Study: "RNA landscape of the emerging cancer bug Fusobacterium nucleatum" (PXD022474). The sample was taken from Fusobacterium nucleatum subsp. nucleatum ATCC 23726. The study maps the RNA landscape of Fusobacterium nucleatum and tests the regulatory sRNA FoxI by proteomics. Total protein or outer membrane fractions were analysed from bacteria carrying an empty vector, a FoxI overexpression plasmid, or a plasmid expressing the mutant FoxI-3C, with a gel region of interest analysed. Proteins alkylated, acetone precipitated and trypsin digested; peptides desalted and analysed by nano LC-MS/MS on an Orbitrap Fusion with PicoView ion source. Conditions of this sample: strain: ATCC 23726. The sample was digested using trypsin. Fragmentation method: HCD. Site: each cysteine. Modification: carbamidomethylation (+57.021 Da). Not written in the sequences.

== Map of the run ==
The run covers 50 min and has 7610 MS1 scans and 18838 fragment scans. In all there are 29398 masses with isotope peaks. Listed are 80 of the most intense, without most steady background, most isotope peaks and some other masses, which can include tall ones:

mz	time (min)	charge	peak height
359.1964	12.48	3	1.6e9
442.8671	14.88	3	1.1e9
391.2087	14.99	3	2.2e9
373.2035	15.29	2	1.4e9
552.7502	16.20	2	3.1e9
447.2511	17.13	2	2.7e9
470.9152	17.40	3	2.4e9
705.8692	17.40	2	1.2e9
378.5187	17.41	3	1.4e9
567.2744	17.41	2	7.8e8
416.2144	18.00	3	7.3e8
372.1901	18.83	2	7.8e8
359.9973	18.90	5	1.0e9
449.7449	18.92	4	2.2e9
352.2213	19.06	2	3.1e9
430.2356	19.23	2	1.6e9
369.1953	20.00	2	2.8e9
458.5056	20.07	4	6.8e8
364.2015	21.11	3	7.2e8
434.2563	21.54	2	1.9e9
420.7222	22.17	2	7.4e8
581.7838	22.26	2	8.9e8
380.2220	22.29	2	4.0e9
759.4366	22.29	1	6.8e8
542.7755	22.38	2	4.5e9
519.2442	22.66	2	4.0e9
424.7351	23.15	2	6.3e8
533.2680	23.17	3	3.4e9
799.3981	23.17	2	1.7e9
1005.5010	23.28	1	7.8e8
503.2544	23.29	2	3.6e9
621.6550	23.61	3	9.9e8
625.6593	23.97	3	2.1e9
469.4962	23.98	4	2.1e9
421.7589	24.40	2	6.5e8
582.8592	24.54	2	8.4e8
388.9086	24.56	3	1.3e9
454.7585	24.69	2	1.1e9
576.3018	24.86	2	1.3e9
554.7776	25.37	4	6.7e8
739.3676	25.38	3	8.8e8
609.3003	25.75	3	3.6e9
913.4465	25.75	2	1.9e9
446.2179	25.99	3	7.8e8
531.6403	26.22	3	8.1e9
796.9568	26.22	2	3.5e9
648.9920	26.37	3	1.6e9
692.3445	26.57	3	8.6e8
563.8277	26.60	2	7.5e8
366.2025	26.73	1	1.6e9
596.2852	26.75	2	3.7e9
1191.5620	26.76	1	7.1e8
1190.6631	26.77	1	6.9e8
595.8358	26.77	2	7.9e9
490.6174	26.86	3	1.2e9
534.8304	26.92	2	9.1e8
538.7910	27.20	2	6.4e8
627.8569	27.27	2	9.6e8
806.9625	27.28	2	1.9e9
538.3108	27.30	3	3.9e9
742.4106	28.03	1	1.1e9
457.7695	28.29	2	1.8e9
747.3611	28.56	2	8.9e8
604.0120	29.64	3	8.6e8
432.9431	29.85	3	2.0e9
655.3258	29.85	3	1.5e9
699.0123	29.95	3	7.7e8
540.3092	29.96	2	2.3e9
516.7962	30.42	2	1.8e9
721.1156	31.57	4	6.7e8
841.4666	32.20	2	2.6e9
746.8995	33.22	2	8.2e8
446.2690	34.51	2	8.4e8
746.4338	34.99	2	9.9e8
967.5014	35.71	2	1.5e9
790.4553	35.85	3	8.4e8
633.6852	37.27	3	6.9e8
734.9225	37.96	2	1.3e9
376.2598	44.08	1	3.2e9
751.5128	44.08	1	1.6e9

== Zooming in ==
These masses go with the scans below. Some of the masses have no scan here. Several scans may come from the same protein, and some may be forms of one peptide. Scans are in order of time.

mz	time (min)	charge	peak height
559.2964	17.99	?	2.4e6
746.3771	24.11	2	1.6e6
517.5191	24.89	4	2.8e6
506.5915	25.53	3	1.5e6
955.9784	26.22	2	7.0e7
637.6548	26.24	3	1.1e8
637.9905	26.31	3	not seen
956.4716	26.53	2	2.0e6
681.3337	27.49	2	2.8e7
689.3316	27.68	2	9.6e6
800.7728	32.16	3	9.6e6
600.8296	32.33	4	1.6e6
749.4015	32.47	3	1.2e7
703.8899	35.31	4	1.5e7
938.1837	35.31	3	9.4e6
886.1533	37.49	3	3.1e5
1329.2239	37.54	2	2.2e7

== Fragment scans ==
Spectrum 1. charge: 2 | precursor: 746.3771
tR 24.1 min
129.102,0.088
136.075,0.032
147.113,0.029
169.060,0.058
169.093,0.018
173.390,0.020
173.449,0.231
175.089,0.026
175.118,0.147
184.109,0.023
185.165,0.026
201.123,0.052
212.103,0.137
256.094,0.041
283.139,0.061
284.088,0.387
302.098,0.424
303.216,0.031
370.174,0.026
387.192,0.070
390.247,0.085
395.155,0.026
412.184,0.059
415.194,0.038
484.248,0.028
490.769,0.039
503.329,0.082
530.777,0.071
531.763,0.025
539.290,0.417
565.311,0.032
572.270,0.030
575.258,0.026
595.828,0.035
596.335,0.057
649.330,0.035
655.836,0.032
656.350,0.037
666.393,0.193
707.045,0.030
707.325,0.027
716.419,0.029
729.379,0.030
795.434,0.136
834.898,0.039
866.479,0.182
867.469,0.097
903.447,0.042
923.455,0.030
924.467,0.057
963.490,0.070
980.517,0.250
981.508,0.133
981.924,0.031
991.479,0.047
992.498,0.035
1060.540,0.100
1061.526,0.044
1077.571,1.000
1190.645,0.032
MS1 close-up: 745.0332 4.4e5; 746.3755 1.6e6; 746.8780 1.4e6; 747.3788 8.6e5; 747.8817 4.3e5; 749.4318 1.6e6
Ions assigned: y1 (175.12); y2 (303.22); y3 (390.25); y4 (503.33); y5 (666.39); y6 (795.43); y7 (866.48); y8 (980.52); y8^2 (490.77); y9 (1077.57); y9^2 (539.29); y10 (1190.65); y10^2 (595.83); b3 (302.10); y8-17 (963.49); y9-17 (1060.54); y9-17^2 (530.78); b2-18 (169.06); b3-18 (284.09); internal PN-28 (184.11); internal LS (201.12); internal PN (212.10); internal PNA (283.14); internal PNAE (412.18); imm. Y (136.08)
Rank 1: EGDLPNAEYLSKR
P(correct): 99%

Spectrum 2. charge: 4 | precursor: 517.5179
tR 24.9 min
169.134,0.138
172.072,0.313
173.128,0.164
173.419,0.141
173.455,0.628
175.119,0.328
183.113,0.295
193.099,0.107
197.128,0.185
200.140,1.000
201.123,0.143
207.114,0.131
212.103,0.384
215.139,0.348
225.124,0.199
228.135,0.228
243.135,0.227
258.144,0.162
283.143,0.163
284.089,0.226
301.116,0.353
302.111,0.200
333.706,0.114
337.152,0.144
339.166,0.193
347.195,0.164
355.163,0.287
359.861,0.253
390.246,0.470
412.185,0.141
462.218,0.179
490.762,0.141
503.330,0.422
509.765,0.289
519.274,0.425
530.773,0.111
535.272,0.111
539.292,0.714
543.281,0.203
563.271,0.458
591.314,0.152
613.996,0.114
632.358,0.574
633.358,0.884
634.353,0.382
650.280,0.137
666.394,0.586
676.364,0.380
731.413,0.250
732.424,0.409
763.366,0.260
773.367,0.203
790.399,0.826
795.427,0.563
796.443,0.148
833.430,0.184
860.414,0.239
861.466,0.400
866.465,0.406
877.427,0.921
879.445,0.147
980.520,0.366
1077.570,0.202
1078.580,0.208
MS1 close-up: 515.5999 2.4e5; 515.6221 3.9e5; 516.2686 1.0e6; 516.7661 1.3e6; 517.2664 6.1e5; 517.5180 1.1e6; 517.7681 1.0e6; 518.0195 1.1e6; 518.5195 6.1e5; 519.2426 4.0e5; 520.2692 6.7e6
Against scan 1, the neutral mass is about 575.30 Da heavier. The peaks in common include that scan's y4, y5, y6, y7, y8, y8^2, y9 and y9^2.
Ions assigned: y1 (175.12); y3 (390.25); y4 (503.33); y5 (666.39); y6 (795.43); y7 (866.47); y8 (980.52); y8^2 (490.76); y9 (1077.57); y9^2 (539.29); y9^3 (359.86); b2 (228.14); y9-17^2 (530.77); b10-18^2 (535.27); a2 (200.14); internal PNA (283.14); internal PNAE (412.19); y9+i (1078.58)
Rank 1: NLGYKEGDLPNAEYLSKR
P(correct): 99%

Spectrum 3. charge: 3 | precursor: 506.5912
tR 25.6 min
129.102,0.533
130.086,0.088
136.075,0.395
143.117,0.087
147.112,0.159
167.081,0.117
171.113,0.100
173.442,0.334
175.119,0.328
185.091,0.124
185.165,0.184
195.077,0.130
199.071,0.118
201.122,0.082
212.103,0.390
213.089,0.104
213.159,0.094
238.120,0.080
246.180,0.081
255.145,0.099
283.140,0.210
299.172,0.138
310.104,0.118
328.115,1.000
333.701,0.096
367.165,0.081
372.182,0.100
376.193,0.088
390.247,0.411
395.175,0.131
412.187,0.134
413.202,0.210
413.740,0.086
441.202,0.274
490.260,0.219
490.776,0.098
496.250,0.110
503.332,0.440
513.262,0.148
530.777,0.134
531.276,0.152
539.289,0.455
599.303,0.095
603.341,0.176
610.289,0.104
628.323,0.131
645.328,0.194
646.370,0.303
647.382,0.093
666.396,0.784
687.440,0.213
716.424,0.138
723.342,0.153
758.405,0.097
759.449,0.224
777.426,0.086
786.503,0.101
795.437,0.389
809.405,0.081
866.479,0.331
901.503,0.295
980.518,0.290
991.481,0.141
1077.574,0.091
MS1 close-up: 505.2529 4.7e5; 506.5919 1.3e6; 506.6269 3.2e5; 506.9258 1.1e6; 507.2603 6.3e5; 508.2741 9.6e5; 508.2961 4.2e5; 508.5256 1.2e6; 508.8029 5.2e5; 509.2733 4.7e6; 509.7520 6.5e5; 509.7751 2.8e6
Relative to scan 1, this peptide measures about 26.01 Da heavier. Shared peaks include that scan's y3, y4, y5, y6, y7, y8, y9 and y9^2. Shifted by that mass: that scan's b3 to 328.12.
Ions assigned: y1 (175.12); y3 (390.25); y4 (503.33); y5 (666.40); y5^2 (333.70); y6 (795.44); y7 (866.48); y8 (980.52); y9 (1077.57); y9^2 (539.29); b2 (213.09); b3 (328.12); b4 (441.20); b7 (723.34); y6-18 (777.43); y9-17^2 (530.78); b2-18 (195.08); b3-18 (310.10); a2 (185.09); a4 (413.20); internal LS (201.12); internal PN (212.10); internal PNA (283.14); internal PNAE (412.19); imm. Y (136.08); y9-17^2+i (531.28)
Rank 1: [+26.0157]-EGDLPNAEYLSKR
P(correct): 85%
Runners-up: anything else, 15%

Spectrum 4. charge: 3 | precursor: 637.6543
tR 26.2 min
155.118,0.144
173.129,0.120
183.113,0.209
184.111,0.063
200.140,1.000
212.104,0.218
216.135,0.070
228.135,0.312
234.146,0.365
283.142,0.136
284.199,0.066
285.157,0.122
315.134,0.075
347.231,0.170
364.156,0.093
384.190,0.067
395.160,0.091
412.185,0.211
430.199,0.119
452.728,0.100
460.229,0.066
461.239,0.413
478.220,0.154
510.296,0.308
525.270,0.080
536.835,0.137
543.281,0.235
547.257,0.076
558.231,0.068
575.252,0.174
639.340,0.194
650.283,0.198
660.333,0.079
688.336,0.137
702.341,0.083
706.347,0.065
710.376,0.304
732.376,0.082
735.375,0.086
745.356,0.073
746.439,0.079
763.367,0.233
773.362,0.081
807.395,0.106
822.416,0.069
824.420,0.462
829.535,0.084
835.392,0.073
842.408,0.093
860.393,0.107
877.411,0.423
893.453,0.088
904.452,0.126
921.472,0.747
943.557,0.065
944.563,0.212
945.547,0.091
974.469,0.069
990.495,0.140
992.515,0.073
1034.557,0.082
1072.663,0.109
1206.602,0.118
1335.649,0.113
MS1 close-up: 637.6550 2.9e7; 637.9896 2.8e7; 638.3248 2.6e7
Compared with scan 2, this peptide measures about 156.10 Da lighter. The peaks in common include that scan's b2. Moved by the same mass: scan 2's y3 to 234.15 (y2 here), y4 to 347.23 (y3 here), y5 to 510.30 (y4 here), y6 to 639.34 (y5 here), y7 to 710.38 (y6 here).
Ions assigned: y2 (234.15); y3 (347.23); y4 (510.30); y5 (639.34); y6 (710.38); y7 (824.42); y8 (921.47); y8^2 (461.24); y9 (1034.56); y11 (1206.60); y12 (1335.65); y13^2 (732.38); b2 (228.14); b3 (285.16); b8 (877.41); b9 (990.50); y2-18 (216.14); y7-17 (807.40); y8-17 (904.45); y8-17^2 (452.73); b6-17 (688.34); b7-17 (745.36); b8-18^2 (430.20); a2 (200.14); internal PN-28 (184.11); internal PN (212.10); internal PNA (283.14); internal PNAE (412.19); internal PNAEY (575.25)
Rank 1: NLGYKEGDLPNAEYLSK
P(correct): 99%

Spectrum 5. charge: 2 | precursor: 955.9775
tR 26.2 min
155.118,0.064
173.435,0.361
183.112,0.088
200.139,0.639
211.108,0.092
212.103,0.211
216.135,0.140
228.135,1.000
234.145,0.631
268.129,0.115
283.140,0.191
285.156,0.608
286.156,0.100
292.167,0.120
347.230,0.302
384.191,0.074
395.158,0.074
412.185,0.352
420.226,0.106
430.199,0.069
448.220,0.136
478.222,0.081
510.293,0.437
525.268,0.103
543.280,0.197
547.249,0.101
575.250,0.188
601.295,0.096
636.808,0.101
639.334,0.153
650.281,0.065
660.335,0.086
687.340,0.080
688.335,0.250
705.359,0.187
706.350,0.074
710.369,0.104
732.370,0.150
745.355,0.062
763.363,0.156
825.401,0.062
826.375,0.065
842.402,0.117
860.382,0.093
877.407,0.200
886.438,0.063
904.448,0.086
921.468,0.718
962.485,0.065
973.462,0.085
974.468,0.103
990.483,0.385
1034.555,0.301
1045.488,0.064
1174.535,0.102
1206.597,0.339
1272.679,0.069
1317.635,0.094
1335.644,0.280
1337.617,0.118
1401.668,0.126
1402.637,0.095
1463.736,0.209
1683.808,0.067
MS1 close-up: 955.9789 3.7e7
Same neutral mass as scan 4, in a different charge state and at about the same time. Shared peaks include scan 4's y4, y5, y6, y8, y9, y11, y12 and y13^2.
Ions assigned: y2 (234.15); y3 (347.23); y4 (510.29); y5 (639.33); y6 (710.37); y8 (921.47); y9 (1034.56); y11 (1206.60); y12 (1335.64); y13 (1463.74); y13^2 (732.37); y15 (1683.81); y15^2 (842.40); b2 (228.14); b3 (285.16); b4 (448.22); b6 (705.36); b8 (877.41); b9 (990.48); b11^2 (601.30); b12^2 (636.81); b13 (1401.67); y2-18 (216.14); y8-17 (904.45); y12-18 (1317.64); b2-17 (211.11); b3-17 (268.13); b6-18 (687.34); b6-17 (688.34); b7-17 (745.36); b8-17 (860.38); b8-18^2 (430.20); b9-17 (973.46); a2 (200.14); a4 (420.23); internal PN (212.10); internal PNA (283.14); internal YK (292.17); internal PNAE (412.19); internal PNAEY (575.25); b9-17+i (974.47)
Rank 1: NLGYKEGDLPNAEYLSK
P(correct): 99%

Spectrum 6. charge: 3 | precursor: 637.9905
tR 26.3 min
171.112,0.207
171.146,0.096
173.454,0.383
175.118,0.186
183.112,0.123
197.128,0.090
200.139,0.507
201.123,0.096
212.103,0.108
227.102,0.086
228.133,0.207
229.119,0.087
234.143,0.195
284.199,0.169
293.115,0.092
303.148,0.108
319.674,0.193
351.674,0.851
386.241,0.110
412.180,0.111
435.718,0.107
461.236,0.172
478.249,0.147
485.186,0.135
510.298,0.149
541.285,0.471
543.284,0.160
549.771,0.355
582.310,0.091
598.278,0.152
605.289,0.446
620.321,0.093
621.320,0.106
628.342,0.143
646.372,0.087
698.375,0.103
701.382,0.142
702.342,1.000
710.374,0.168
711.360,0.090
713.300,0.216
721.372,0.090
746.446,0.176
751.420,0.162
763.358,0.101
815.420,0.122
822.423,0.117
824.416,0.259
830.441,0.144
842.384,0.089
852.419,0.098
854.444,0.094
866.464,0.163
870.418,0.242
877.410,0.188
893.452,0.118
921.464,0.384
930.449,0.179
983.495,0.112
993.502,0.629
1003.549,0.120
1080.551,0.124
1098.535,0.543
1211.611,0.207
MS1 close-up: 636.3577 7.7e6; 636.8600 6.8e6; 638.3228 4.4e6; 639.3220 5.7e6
Ions assigned: y2 (234.14); y4 (510.30); y6 (710.37); y7 (824.42); y8 (921.46); y8^2 (461.24); b2 (228.13); b8 (877.41); y5-18 (621.32); a2 (200.14)
Rank 1: NLGYKEGDLPNAEYLSK as its M+1 isotope
P(correct): 90%

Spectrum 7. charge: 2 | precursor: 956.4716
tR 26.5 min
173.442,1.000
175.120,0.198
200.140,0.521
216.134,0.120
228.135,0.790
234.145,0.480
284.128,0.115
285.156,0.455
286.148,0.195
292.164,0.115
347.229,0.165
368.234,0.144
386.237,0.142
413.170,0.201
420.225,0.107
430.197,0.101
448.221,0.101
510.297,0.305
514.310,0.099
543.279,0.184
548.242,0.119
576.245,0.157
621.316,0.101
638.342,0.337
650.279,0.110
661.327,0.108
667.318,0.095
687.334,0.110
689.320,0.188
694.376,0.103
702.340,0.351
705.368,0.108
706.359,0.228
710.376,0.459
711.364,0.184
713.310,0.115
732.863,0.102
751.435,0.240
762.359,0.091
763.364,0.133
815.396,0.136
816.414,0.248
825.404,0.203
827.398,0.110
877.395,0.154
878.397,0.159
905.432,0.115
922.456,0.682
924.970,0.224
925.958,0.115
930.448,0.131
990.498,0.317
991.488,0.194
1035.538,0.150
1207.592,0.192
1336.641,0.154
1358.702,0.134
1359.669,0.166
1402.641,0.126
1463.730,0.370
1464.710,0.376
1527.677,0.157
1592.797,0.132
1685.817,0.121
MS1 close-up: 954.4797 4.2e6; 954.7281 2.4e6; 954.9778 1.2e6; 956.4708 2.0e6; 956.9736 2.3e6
Against scan 4, this peptide measures about 0.99 Da heavier. The peaks in common include scan 4's b2, b3, b8, b9, y2, y3, y4 and y6. Shifted by that mass: that scan's y7 to 825.40, y8 to 922.46, y9 to 1035.54, y11 to 1207.59, y12 to 1336.64.
Ions assigned: y2 (234.15); y3 (347.23); y4 (510.30); y6 (710.38); y7 (825.40); y8 (922.46); y9 (1035.54); y11 (1207.59); y12 (1336.64); y13 (1464.71); y13^2 (732.86); b2 (228.14); b3 (285.16); b4 (448.22); b6 (705.37); b8 (877.40); b9 (990.50); b13 (1402.64); y2-18 (216.13); y5-18 (621.32); y8-17 (905.43); b6-18 (687.33); b8-18^2 (430.20); a2 (200.14); a4 (420.23); internal YK (292.16); internal PN[+0.9840]AE (413.17); internal PN[+0.9840]AEYL (689.32); b8+i (878.40)
Rank 1: NLGYKEGDLPN[+0.9840]AEYLSK
P(correct): 98%

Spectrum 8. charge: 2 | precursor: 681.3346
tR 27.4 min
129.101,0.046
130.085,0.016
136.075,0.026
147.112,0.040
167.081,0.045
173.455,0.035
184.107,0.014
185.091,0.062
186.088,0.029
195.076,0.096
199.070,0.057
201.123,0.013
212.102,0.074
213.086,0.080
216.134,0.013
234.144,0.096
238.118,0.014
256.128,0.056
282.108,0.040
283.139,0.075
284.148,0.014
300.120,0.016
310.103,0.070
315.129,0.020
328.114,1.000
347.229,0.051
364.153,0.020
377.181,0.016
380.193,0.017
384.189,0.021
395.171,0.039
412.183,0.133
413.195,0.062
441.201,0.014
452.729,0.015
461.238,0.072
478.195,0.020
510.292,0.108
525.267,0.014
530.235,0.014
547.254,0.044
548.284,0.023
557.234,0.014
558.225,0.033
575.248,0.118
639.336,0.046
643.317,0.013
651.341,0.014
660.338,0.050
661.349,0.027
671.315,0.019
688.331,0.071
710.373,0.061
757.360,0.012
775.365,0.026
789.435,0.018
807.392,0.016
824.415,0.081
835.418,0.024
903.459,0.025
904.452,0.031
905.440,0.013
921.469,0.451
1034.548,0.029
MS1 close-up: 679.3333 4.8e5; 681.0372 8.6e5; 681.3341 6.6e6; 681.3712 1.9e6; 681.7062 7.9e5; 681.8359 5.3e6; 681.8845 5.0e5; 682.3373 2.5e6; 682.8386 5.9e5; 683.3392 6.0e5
Against scan 3, the neutral mass is about 156.10 Da lighter. Recurring here: that scan's b2, b3 and b4. Shifted by that mass: scan 3's y3 to 234.14 (y2 here), y4 to 347.23 (y3 here), y5 to 510.29 (y4 here), y6 to 639.34 (y5 here), y7 to 710.37 (y6 here).
Ions assigned: y1 (147.11); y2 (234.14); y3 (347.23); y4 (510.29); y5 (639.34); y6 (710.37); y7 (824.42); y8 (921.47); y8^2 (461.24); y9 (1034.55); b2 (213.09); b3 (328.11); b4 (441.20); y1-18 (129.10); y1-17 (130.09); y2-18 (216.13); y7-17 (807.39); y8-18 (903.46); y8-17^2 (452.73); b2-18 (195.08); b3-18 (310.10); a2 (185.09); a3 (300.12); internal PN-28 (184.11); internal NA (186.09); internal LS (201.12); internal PN (212.10); internal PNA (283.14); internal NAE (315.13); internal AEY (364.15); internal PNAE (412.18); internal NAEY (478.20); internal PNAEY (575.25); internal PNAEYL (688.33); imm. Y (136.08)
Rank 1: [+26.0157]-EGDLPNAEYLSK
P(correct): 85%
Runners-up: anything else, 15%

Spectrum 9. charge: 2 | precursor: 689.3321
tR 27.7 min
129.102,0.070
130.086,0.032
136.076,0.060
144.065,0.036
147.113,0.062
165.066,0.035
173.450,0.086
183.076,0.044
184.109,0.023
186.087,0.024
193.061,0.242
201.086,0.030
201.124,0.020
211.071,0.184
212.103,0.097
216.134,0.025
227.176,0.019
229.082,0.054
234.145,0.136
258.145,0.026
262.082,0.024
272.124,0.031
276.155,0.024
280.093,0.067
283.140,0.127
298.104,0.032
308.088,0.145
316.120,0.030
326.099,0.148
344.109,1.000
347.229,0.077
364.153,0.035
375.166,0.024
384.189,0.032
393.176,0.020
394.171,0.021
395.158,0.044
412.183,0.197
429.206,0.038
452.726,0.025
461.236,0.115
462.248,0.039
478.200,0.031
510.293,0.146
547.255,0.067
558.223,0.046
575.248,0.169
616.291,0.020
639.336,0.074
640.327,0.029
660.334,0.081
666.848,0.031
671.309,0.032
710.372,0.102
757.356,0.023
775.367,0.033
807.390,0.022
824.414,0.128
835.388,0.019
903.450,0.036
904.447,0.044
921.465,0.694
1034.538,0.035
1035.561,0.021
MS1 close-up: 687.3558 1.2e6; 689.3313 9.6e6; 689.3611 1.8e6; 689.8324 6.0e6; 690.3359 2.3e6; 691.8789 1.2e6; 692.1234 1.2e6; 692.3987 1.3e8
Relative to scan 8, the neutral mass is about 15.99 Da heavier. The peaks in common include scan 8's y3, y4, y5, y6, y7, y8, y8^2 and y9. Moved by the same mass: that scan's b2 to 229.08, b3 to 344.11.
Ions assigned: y1 (147.11); y2 (234.15); y3 (347.23); y4 (510.29); y5 (639.34); y6 (710.37); y7 (824.41); y8 (921.47); y8^2 (461.24); y9 (1034.54); b2 (229.08); b3 (344.11); y1-18 (129.10); y1-17 (130.09); y2-18 (216.13); y7-17 (807.39); y8-18 (903.45); y8-17 (904.45); y8-17^2 (452.73); b2-18 (211.07); b3-18 (326.10); a1 (144.07); a2 (201.09); internal PN-28 (184.11); internal NA (186.09); internal LS (201.12); internal PN (212.10); internal PNA (283.14); internal AEY (364.15); internal PNAE (412.18); internal PNAEY (575.25); imm. Y (136.08)
Rank 1: [+42.0106]-EGDLPNAEYLSK
P(correct): 80%
Runners-up: anything else, 20%

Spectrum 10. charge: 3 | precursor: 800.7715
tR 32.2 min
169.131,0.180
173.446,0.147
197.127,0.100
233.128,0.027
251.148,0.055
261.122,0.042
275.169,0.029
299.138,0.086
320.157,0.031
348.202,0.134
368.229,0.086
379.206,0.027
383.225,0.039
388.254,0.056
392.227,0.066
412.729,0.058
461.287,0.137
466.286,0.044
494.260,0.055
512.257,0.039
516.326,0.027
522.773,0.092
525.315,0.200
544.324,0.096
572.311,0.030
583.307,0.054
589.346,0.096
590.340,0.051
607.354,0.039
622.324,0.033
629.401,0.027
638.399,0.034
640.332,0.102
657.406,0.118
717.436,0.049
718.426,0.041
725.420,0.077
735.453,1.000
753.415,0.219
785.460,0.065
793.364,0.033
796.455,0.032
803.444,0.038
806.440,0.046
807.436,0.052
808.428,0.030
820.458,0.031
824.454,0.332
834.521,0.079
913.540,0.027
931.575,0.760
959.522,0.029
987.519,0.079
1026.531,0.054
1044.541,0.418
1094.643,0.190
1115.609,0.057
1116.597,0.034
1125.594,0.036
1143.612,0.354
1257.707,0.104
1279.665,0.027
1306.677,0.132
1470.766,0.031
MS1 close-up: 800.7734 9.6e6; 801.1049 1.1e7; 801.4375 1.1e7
Ions assigned: y2 (275.17); y3 (388.25); y4 (525.32); y5 (638.40); y6 (735.45); y6^2 (368.23); y7 (834.52); y8 (931.58); y8^2 (466.29); y9 (1094.64); y10 (1257.71); b3 (383.23); b5 (583.31); b6 (640.33); b7 (753.42); b8 (824.45); b8^2 (412.73); b9 (987.52); b9^2 (494.26); b10 (1044.54); b10^2 (522.77); b11 (1143.61); b11^2 (572.31); b12 (1306.68); y6-17 (718.43); b6-18 (622.32); b8-18 (806.44); b8-17 (807.44); b10-18 (1026.53); b11-18 (1125.59); a7 (725.42); a8 (796.46); a9 (959.52); a11 (1115.61); internal YP-28 (233.13); internal LH (251.15); internal YP (261.12); internal PLH (348.20); internal PLHL (461.29); internal PVPLH (544.32); internal PLHLQ (589.35); internal PVPLHL (657.41)
Rank 1: [+26.0157]-KLDEAGIAYGVYYPVPLHLQK
P(correct): 80%
Runners-up: anything else, 20%

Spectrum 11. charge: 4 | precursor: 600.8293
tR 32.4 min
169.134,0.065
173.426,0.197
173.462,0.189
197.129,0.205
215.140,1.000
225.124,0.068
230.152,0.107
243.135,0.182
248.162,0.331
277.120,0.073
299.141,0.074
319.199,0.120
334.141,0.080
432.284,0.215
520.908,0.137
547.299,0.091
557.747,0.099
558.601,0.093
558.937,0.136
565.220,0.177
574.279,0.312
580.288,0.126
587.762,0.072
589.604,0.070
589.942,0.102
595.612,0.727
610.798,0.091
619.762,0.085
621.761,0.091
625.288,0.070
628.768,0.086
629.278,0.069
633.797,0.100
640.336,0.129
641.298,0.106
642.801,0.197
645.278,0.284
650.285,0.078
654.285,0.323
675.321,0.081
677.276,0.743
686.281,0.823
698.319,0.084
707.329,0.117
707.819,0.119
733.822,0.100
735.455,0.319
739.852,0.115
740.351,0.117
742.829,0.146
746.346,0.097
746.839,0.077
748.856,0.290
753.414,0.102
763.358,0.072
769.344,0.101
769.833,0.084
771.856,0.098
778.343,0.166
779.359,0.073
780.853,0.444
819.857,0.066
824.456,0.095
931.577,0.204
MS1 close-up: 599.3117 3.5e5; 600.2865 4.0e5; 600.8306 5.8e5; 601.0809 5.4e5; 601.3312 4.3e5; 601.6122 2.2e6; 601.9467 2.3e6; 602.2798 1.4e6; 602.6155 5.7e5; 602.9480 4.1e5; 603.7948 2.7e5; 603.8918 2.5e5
Ions assigned: nothing assigned
Rank 1: no reliable match

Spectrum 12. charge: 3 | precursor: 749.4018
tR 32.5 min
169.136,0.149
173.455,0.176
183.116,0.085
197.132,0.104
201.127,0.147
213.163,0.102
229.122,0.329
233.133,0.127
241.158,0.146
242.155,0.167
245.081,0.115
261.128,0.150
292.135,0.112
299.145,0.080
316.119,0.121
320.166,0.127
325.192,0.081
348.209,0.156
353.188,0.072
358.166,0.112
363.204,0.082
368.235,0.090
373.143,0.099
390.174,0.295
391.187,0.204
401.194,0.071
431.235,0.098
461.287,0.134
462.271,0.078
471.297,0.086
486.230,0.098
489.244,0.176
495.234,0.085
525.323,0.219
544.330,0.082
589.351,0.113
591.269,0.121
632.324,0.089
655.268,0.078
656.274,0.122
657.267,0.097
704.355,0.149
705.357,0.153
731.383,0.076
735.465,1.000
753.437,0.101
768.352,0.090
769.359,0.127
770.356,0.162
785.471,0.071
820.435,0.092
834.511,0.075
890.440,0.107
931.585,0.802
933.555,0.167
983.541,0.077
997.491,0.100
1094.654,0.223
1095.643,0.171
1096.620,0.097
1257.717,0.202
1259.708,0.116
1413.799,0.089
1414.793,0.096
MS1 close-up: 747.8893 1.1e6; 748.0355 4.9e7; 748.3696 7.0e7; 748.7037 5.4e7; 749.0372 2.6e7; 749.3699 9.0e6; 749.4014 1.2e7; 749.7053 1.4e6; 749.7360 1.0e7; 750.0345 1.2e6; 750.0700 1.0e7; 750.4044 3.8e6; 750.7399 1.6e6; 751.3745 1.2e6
Ions assigned: y4 (525.32); y6 (735.47); y6^2 (368.24); y8 (931.59); y9 (1094.65); y10 (1257.72); y12 (1413.80); b2 (229.12); b3 (358.17); b5 (486.23); b9 (890.44); a2 (201.13); internal AYG (292.14); internal DEA (316.12); internal YGV (320.17); internal PLH (348.21); internal DEAG (373.14); internal PVPLH (544.33); internal PLHLQ (589.35); y12+i (1414.79)
Rank 1: LDEAGIAYGVYYPVPLHLQK
P(correct): 99%
Probable second peptide in the scan: AGIPYEVPAYSVNIICGSGM[+15.9949]K [z=3] - b3 (242.16); y5 (495.23); y6 (655.27); y7 (768.35)

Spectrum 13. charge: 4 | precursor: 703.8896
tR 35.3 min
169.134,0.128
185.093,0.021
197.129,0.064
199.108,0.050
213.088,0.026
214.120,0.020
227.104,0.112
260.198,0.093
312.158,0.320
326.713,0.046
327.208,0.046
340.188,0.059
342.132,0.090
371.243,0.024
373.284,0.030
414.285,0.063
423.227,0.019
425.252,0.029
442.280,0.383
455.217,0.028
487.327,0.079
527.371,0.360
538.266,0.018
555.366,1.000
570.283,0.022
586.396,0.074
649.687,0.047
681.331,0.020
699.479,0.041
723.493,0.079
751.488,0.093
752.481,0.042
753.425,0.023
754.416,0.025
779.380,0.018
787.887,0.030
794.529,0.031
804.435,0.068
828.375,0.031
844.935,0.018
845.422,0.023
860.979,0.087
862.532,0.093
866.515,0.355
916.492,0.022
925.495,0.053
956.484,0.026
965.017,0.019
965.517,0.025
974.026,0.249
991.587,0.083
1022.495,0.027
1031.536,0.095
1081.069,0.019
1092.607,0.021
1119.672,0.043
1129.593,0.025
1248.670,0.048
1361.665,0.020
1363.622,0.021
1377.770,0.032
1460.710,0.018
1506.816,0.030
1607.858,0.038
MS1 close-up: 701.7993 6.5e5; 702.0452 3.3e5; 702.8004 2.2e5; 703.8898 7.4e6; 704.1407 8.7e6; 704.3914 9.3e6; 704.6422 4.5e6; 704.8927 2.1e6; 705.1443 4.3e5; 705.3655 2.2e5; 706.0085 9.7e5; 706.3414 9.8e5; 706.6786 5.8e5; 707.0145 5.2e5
Ions assigned: y2 (260.20); y3 (373.28); y4 (487.33); y5 (586.40); y6 (699.48); y8 (991.59); y9 (1119.67); y11 (1377.77); y12 (1506.82); y13 (1607.86); y13^2 (804.44); y14^2 (860.98); y15^2 (925.50); y16^2 (974.03); y16^3 (649.69); y17^2 (1031.54); y18^2 (1081.07); y19^2 (1129.59); b3 (371.24); b4 (442.28); b5 (555.37); b6^2 (326.71); b7 (751.49); b8 (866.52); b10 (1092.61); y15-18^2 (916.49); y16-18^2 (965.02); y16-17^2 (965.52); b4-17 (425.25); a4 (414.29); a5 (527.37); a7 (723.49); internal PV-28 (169.13); internal DP-28 (185.09); internal PV (197.13); internal PE-28 (199.11); internal DP (213.09); internal VN (214.12); internal PE (227.10); internal PVD (312.16); internal PEL (340.19); internal DPE (342.13); internal DPEL (455.22); internal PELTE (570.28)
Rank 1: RTLAIPVDPELTEEEKEYIVNILK
P(correct): 99%

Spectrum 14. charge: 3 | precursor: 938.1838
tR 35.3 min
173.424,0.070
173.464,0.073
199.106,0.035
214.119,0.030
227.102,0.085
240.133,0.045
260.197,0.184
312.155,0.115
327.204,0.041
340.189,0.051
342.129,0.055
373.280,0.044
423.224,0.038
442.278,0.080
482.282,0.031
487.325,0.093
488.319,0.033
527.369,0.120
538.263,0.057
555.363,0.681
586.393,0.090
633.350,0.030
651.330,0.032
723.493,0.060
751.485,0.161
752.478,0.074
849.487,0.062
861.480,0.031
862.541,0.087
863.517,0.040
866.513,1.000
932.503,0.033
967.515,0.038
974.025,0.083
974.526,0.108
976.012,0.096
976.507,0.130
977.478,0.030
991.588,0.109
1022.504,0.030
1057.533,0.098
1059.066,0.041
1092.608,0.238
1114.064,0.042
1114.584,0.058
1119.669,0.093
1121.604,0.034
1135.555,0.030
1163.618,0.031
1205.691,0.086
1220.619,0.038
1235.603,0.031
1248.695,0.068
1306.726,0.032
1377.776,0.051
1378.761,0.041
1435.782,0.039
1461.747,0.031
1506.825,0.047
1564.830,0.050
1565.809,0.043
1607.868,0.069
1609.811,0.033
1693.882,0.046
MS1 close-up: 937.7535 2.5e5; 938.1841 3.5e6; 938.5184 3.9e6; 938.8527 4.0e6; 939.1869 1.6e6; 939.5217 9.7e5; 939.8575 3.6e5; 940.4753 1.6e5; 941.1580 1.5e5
Same neutral mass as scan 13, in a different charge state and at about the same time. Shared peaks include scan 13's y4, y5, y8, y9, y11, y12, y13 and y16^2.
Ions assigned: y2 (260.20); y3 (373.28); y4 (487.33); y5 (586.39); y7 (862.54); y8 (991.59); y9 (1119.67); y11 (1377.78); y12 (1506.83); y13 (1607.87); y16^2 (974.03); b4 (442.28); b5 (555.36); b7 (751.49); b8 (866.51); b9^2 (482.28); b10 (1092.61); b11 (1205.69); b12 (1306.73); b13 (1435.78); b14 (1564.83); b15 (1693.88); b17^2 (976.01); b18^2 (1057.53); b19^2 (1114.06); b20^2 (1163.62); b21^2 (1220.62); b8-17 (849.49); a5 (527.37); a7 (723.49); p-17^3 (932.50); internal PE-28 (199.11); internal VN (214.12); internal PE (227.10); internal PVD (312.16); internal IVN (327.20); internal PEL (340.19); internal DPE (342.13); y16^2+i (974.53); b17^2+i (976.51)
Rank 1: RTLAIPVDPELTEEEKEYIVNILK
P(correct): 99%

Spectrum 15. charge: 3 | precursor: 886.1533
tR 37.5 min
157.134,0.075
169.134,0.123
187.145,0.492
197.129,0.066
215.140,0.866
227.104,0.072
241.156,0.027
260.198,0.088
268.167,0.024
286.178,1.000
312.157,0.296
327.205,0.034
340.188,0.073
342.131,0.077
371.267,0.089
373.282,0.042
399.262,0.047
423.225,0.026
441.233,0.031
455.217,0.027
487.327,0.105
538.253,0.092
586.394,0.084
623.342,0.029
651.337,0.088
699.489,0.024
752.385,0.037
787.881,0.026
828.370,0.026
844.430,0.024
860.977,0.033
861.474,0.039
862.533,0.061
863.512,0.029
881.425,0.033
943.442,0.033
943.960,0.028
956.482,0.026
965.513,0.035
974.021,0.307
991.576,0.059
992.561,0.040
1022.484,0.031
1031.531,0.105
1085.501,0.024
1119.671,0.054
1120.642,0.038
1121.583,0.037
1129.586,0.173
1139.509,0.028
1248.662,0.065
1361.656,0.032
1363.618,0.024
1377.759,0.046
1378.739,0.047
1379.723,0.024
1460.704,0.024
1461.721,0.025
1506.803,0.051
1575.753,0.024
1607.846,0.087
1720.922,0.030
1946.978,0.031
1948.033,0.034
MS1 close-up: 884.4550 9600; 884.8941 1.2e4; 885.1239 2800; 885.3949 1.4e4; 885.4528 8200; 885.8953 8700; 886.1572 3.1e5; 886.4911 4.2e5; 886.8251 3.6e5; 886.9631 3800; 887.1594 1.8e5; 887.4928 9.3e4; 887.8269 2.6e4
Against scan 13, this peptide measures about 156.09 Da lighter. Recurring here: that scan's y9, y11, y12, y13, y14^2, y16^2, y17^2 and y19^2.
Ions assigned: y2 (260.20); y3 (373.28); y3^2 (187.15); y4 (487.33); y5 (586.39); y6 (699.49); y7 (862.53); y8 (991.58); y9 (1119.67); y11 (1377.76); y12 (1506.80); y13 (1607.85); y14 (1720.92); y14^2 (860.98); y16^2 (974.02); y17^2 (1031.53); y19^2 (1129.59); b2 (215.14); b3 (286.18); b4 (399.26); y16-17^2 (965.51); b2-18 (197.13); b3-18 (268.17); a4 (371.27); internal PE (227.10); internal PVD (312.16); internal IVN (327.21); internal PEL (340.19); internal DPE (342.13); internal PELT (441.23); internal DPEL (455.22); internal PVDPE (538.25); internal PVDPEL (651.34); y14^2+i (861.47)
Rank 1: TLAIPVDPELTEEEKEYIVNILK
P(correct): 99%

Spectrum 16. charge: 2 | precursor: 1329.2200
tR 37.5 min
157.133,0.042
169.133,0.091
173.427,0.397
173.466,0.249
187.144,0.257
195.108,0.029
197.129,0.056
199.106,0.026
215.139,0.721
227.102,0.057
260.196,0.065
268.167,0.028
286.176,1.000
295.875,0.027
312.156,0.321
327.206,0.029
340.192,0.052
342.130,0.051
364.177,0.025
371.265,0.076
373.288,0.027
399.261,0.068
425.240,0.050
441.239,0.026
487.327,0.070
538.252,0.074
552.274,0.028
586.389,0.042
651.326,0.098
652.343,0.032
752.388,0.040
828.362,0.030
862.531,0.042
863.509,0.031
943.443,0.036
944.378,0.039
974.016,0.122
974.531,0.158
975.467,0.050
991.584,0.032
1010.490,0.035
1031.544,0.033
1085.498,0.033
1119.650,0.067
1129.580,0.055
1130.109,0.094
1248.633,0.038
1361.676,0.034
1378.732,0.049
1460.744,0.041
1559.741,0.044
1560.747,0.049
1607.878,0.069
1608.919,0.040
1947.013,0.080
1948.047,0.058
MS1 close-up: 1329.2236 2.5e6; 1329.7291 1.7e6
Ions assigned: y2 (260.20); y3 (373.29); y4 (487.33); y5 (586.39); y7 (862.53); y8 (991.58); y13 (1607.88); y16 (1947.01); y16^2 (974.02); y17^2 (1031.54); y19^2 (1129.58); b2 (215.14); b3 (286.18); b4 (399.26); b2-18 (197.13); b3-18 (268.17); a2 (187.14); a4 (371.27); internal PE-28 (199.11); internal PE (227.10); internal PVD (312.16); internal DPE (342.13); internal IPVD (425.24); internal PVDPE (538.25)
Rank 1: TLAIPVDPELTEEEKEYIVNILK as its M+1 isotope
P(correct): 99%

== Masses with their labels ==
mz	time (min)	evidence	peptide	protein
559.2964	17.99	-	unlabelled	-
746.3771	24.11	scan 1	EGDLPNAEYLSKR	degT
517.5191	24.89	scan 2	NLGYKEGDLPNAEYLSKR	degT
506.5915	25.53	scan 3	[+26.0157]-EGDLPNAEYLSKR	degT
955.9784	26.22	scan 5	NLGYKEGDLPNAEYLSK	degT
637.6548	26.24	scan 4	NLGYKEGDLPNAEYLSK	degT
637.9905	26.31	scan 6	NLGYKEGDLPNAEYLSK as its M+1 isotope	degT
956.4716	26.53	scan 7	NLGYKEGDLPN[+0.9840]AEYLSK	degT
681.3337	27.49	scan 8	[+26.0157]-EGDLPNAEYLSK	degT
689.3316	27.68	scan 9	[+42.0106]-EGDLPNAEYLSK (uncertain)	degT, if the peptide is right
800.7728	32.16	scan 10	[+26.0157]-KLDEAGIAYGVYYPVPLHLQK (uncertain)	degT, if the peptide is right
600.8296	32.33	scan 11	unlabelled	-
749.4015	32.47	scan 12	LDEAGIAYGVYYPVPLHLQK	degT
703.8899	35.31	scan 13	RTLAIPVDPELTEEEKEYIVNILK	degT
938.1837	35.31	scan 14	RTLAIPVDPELTEEEKEYIVNILK	degT
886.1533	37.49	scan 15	TLAIPVDPELTEEEKEYIVNILK	degT
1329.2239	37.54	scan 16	TLAIPVDPELTEEEKEYIVNILK as its M+1 isotope	degT

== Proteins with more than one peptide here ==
- Scans 1, 2, 3, 4, 5, 6, 7, 8, 12, 13, 14, 15 and 16: 7 peptides of DegT/DnrJ/EryC1/StrS aminotransferase family protein (degT, D5RFH1). These scans cover residues 336-355 and 359-399 of its 402 residues. Scans 9 and 10 may belong here too.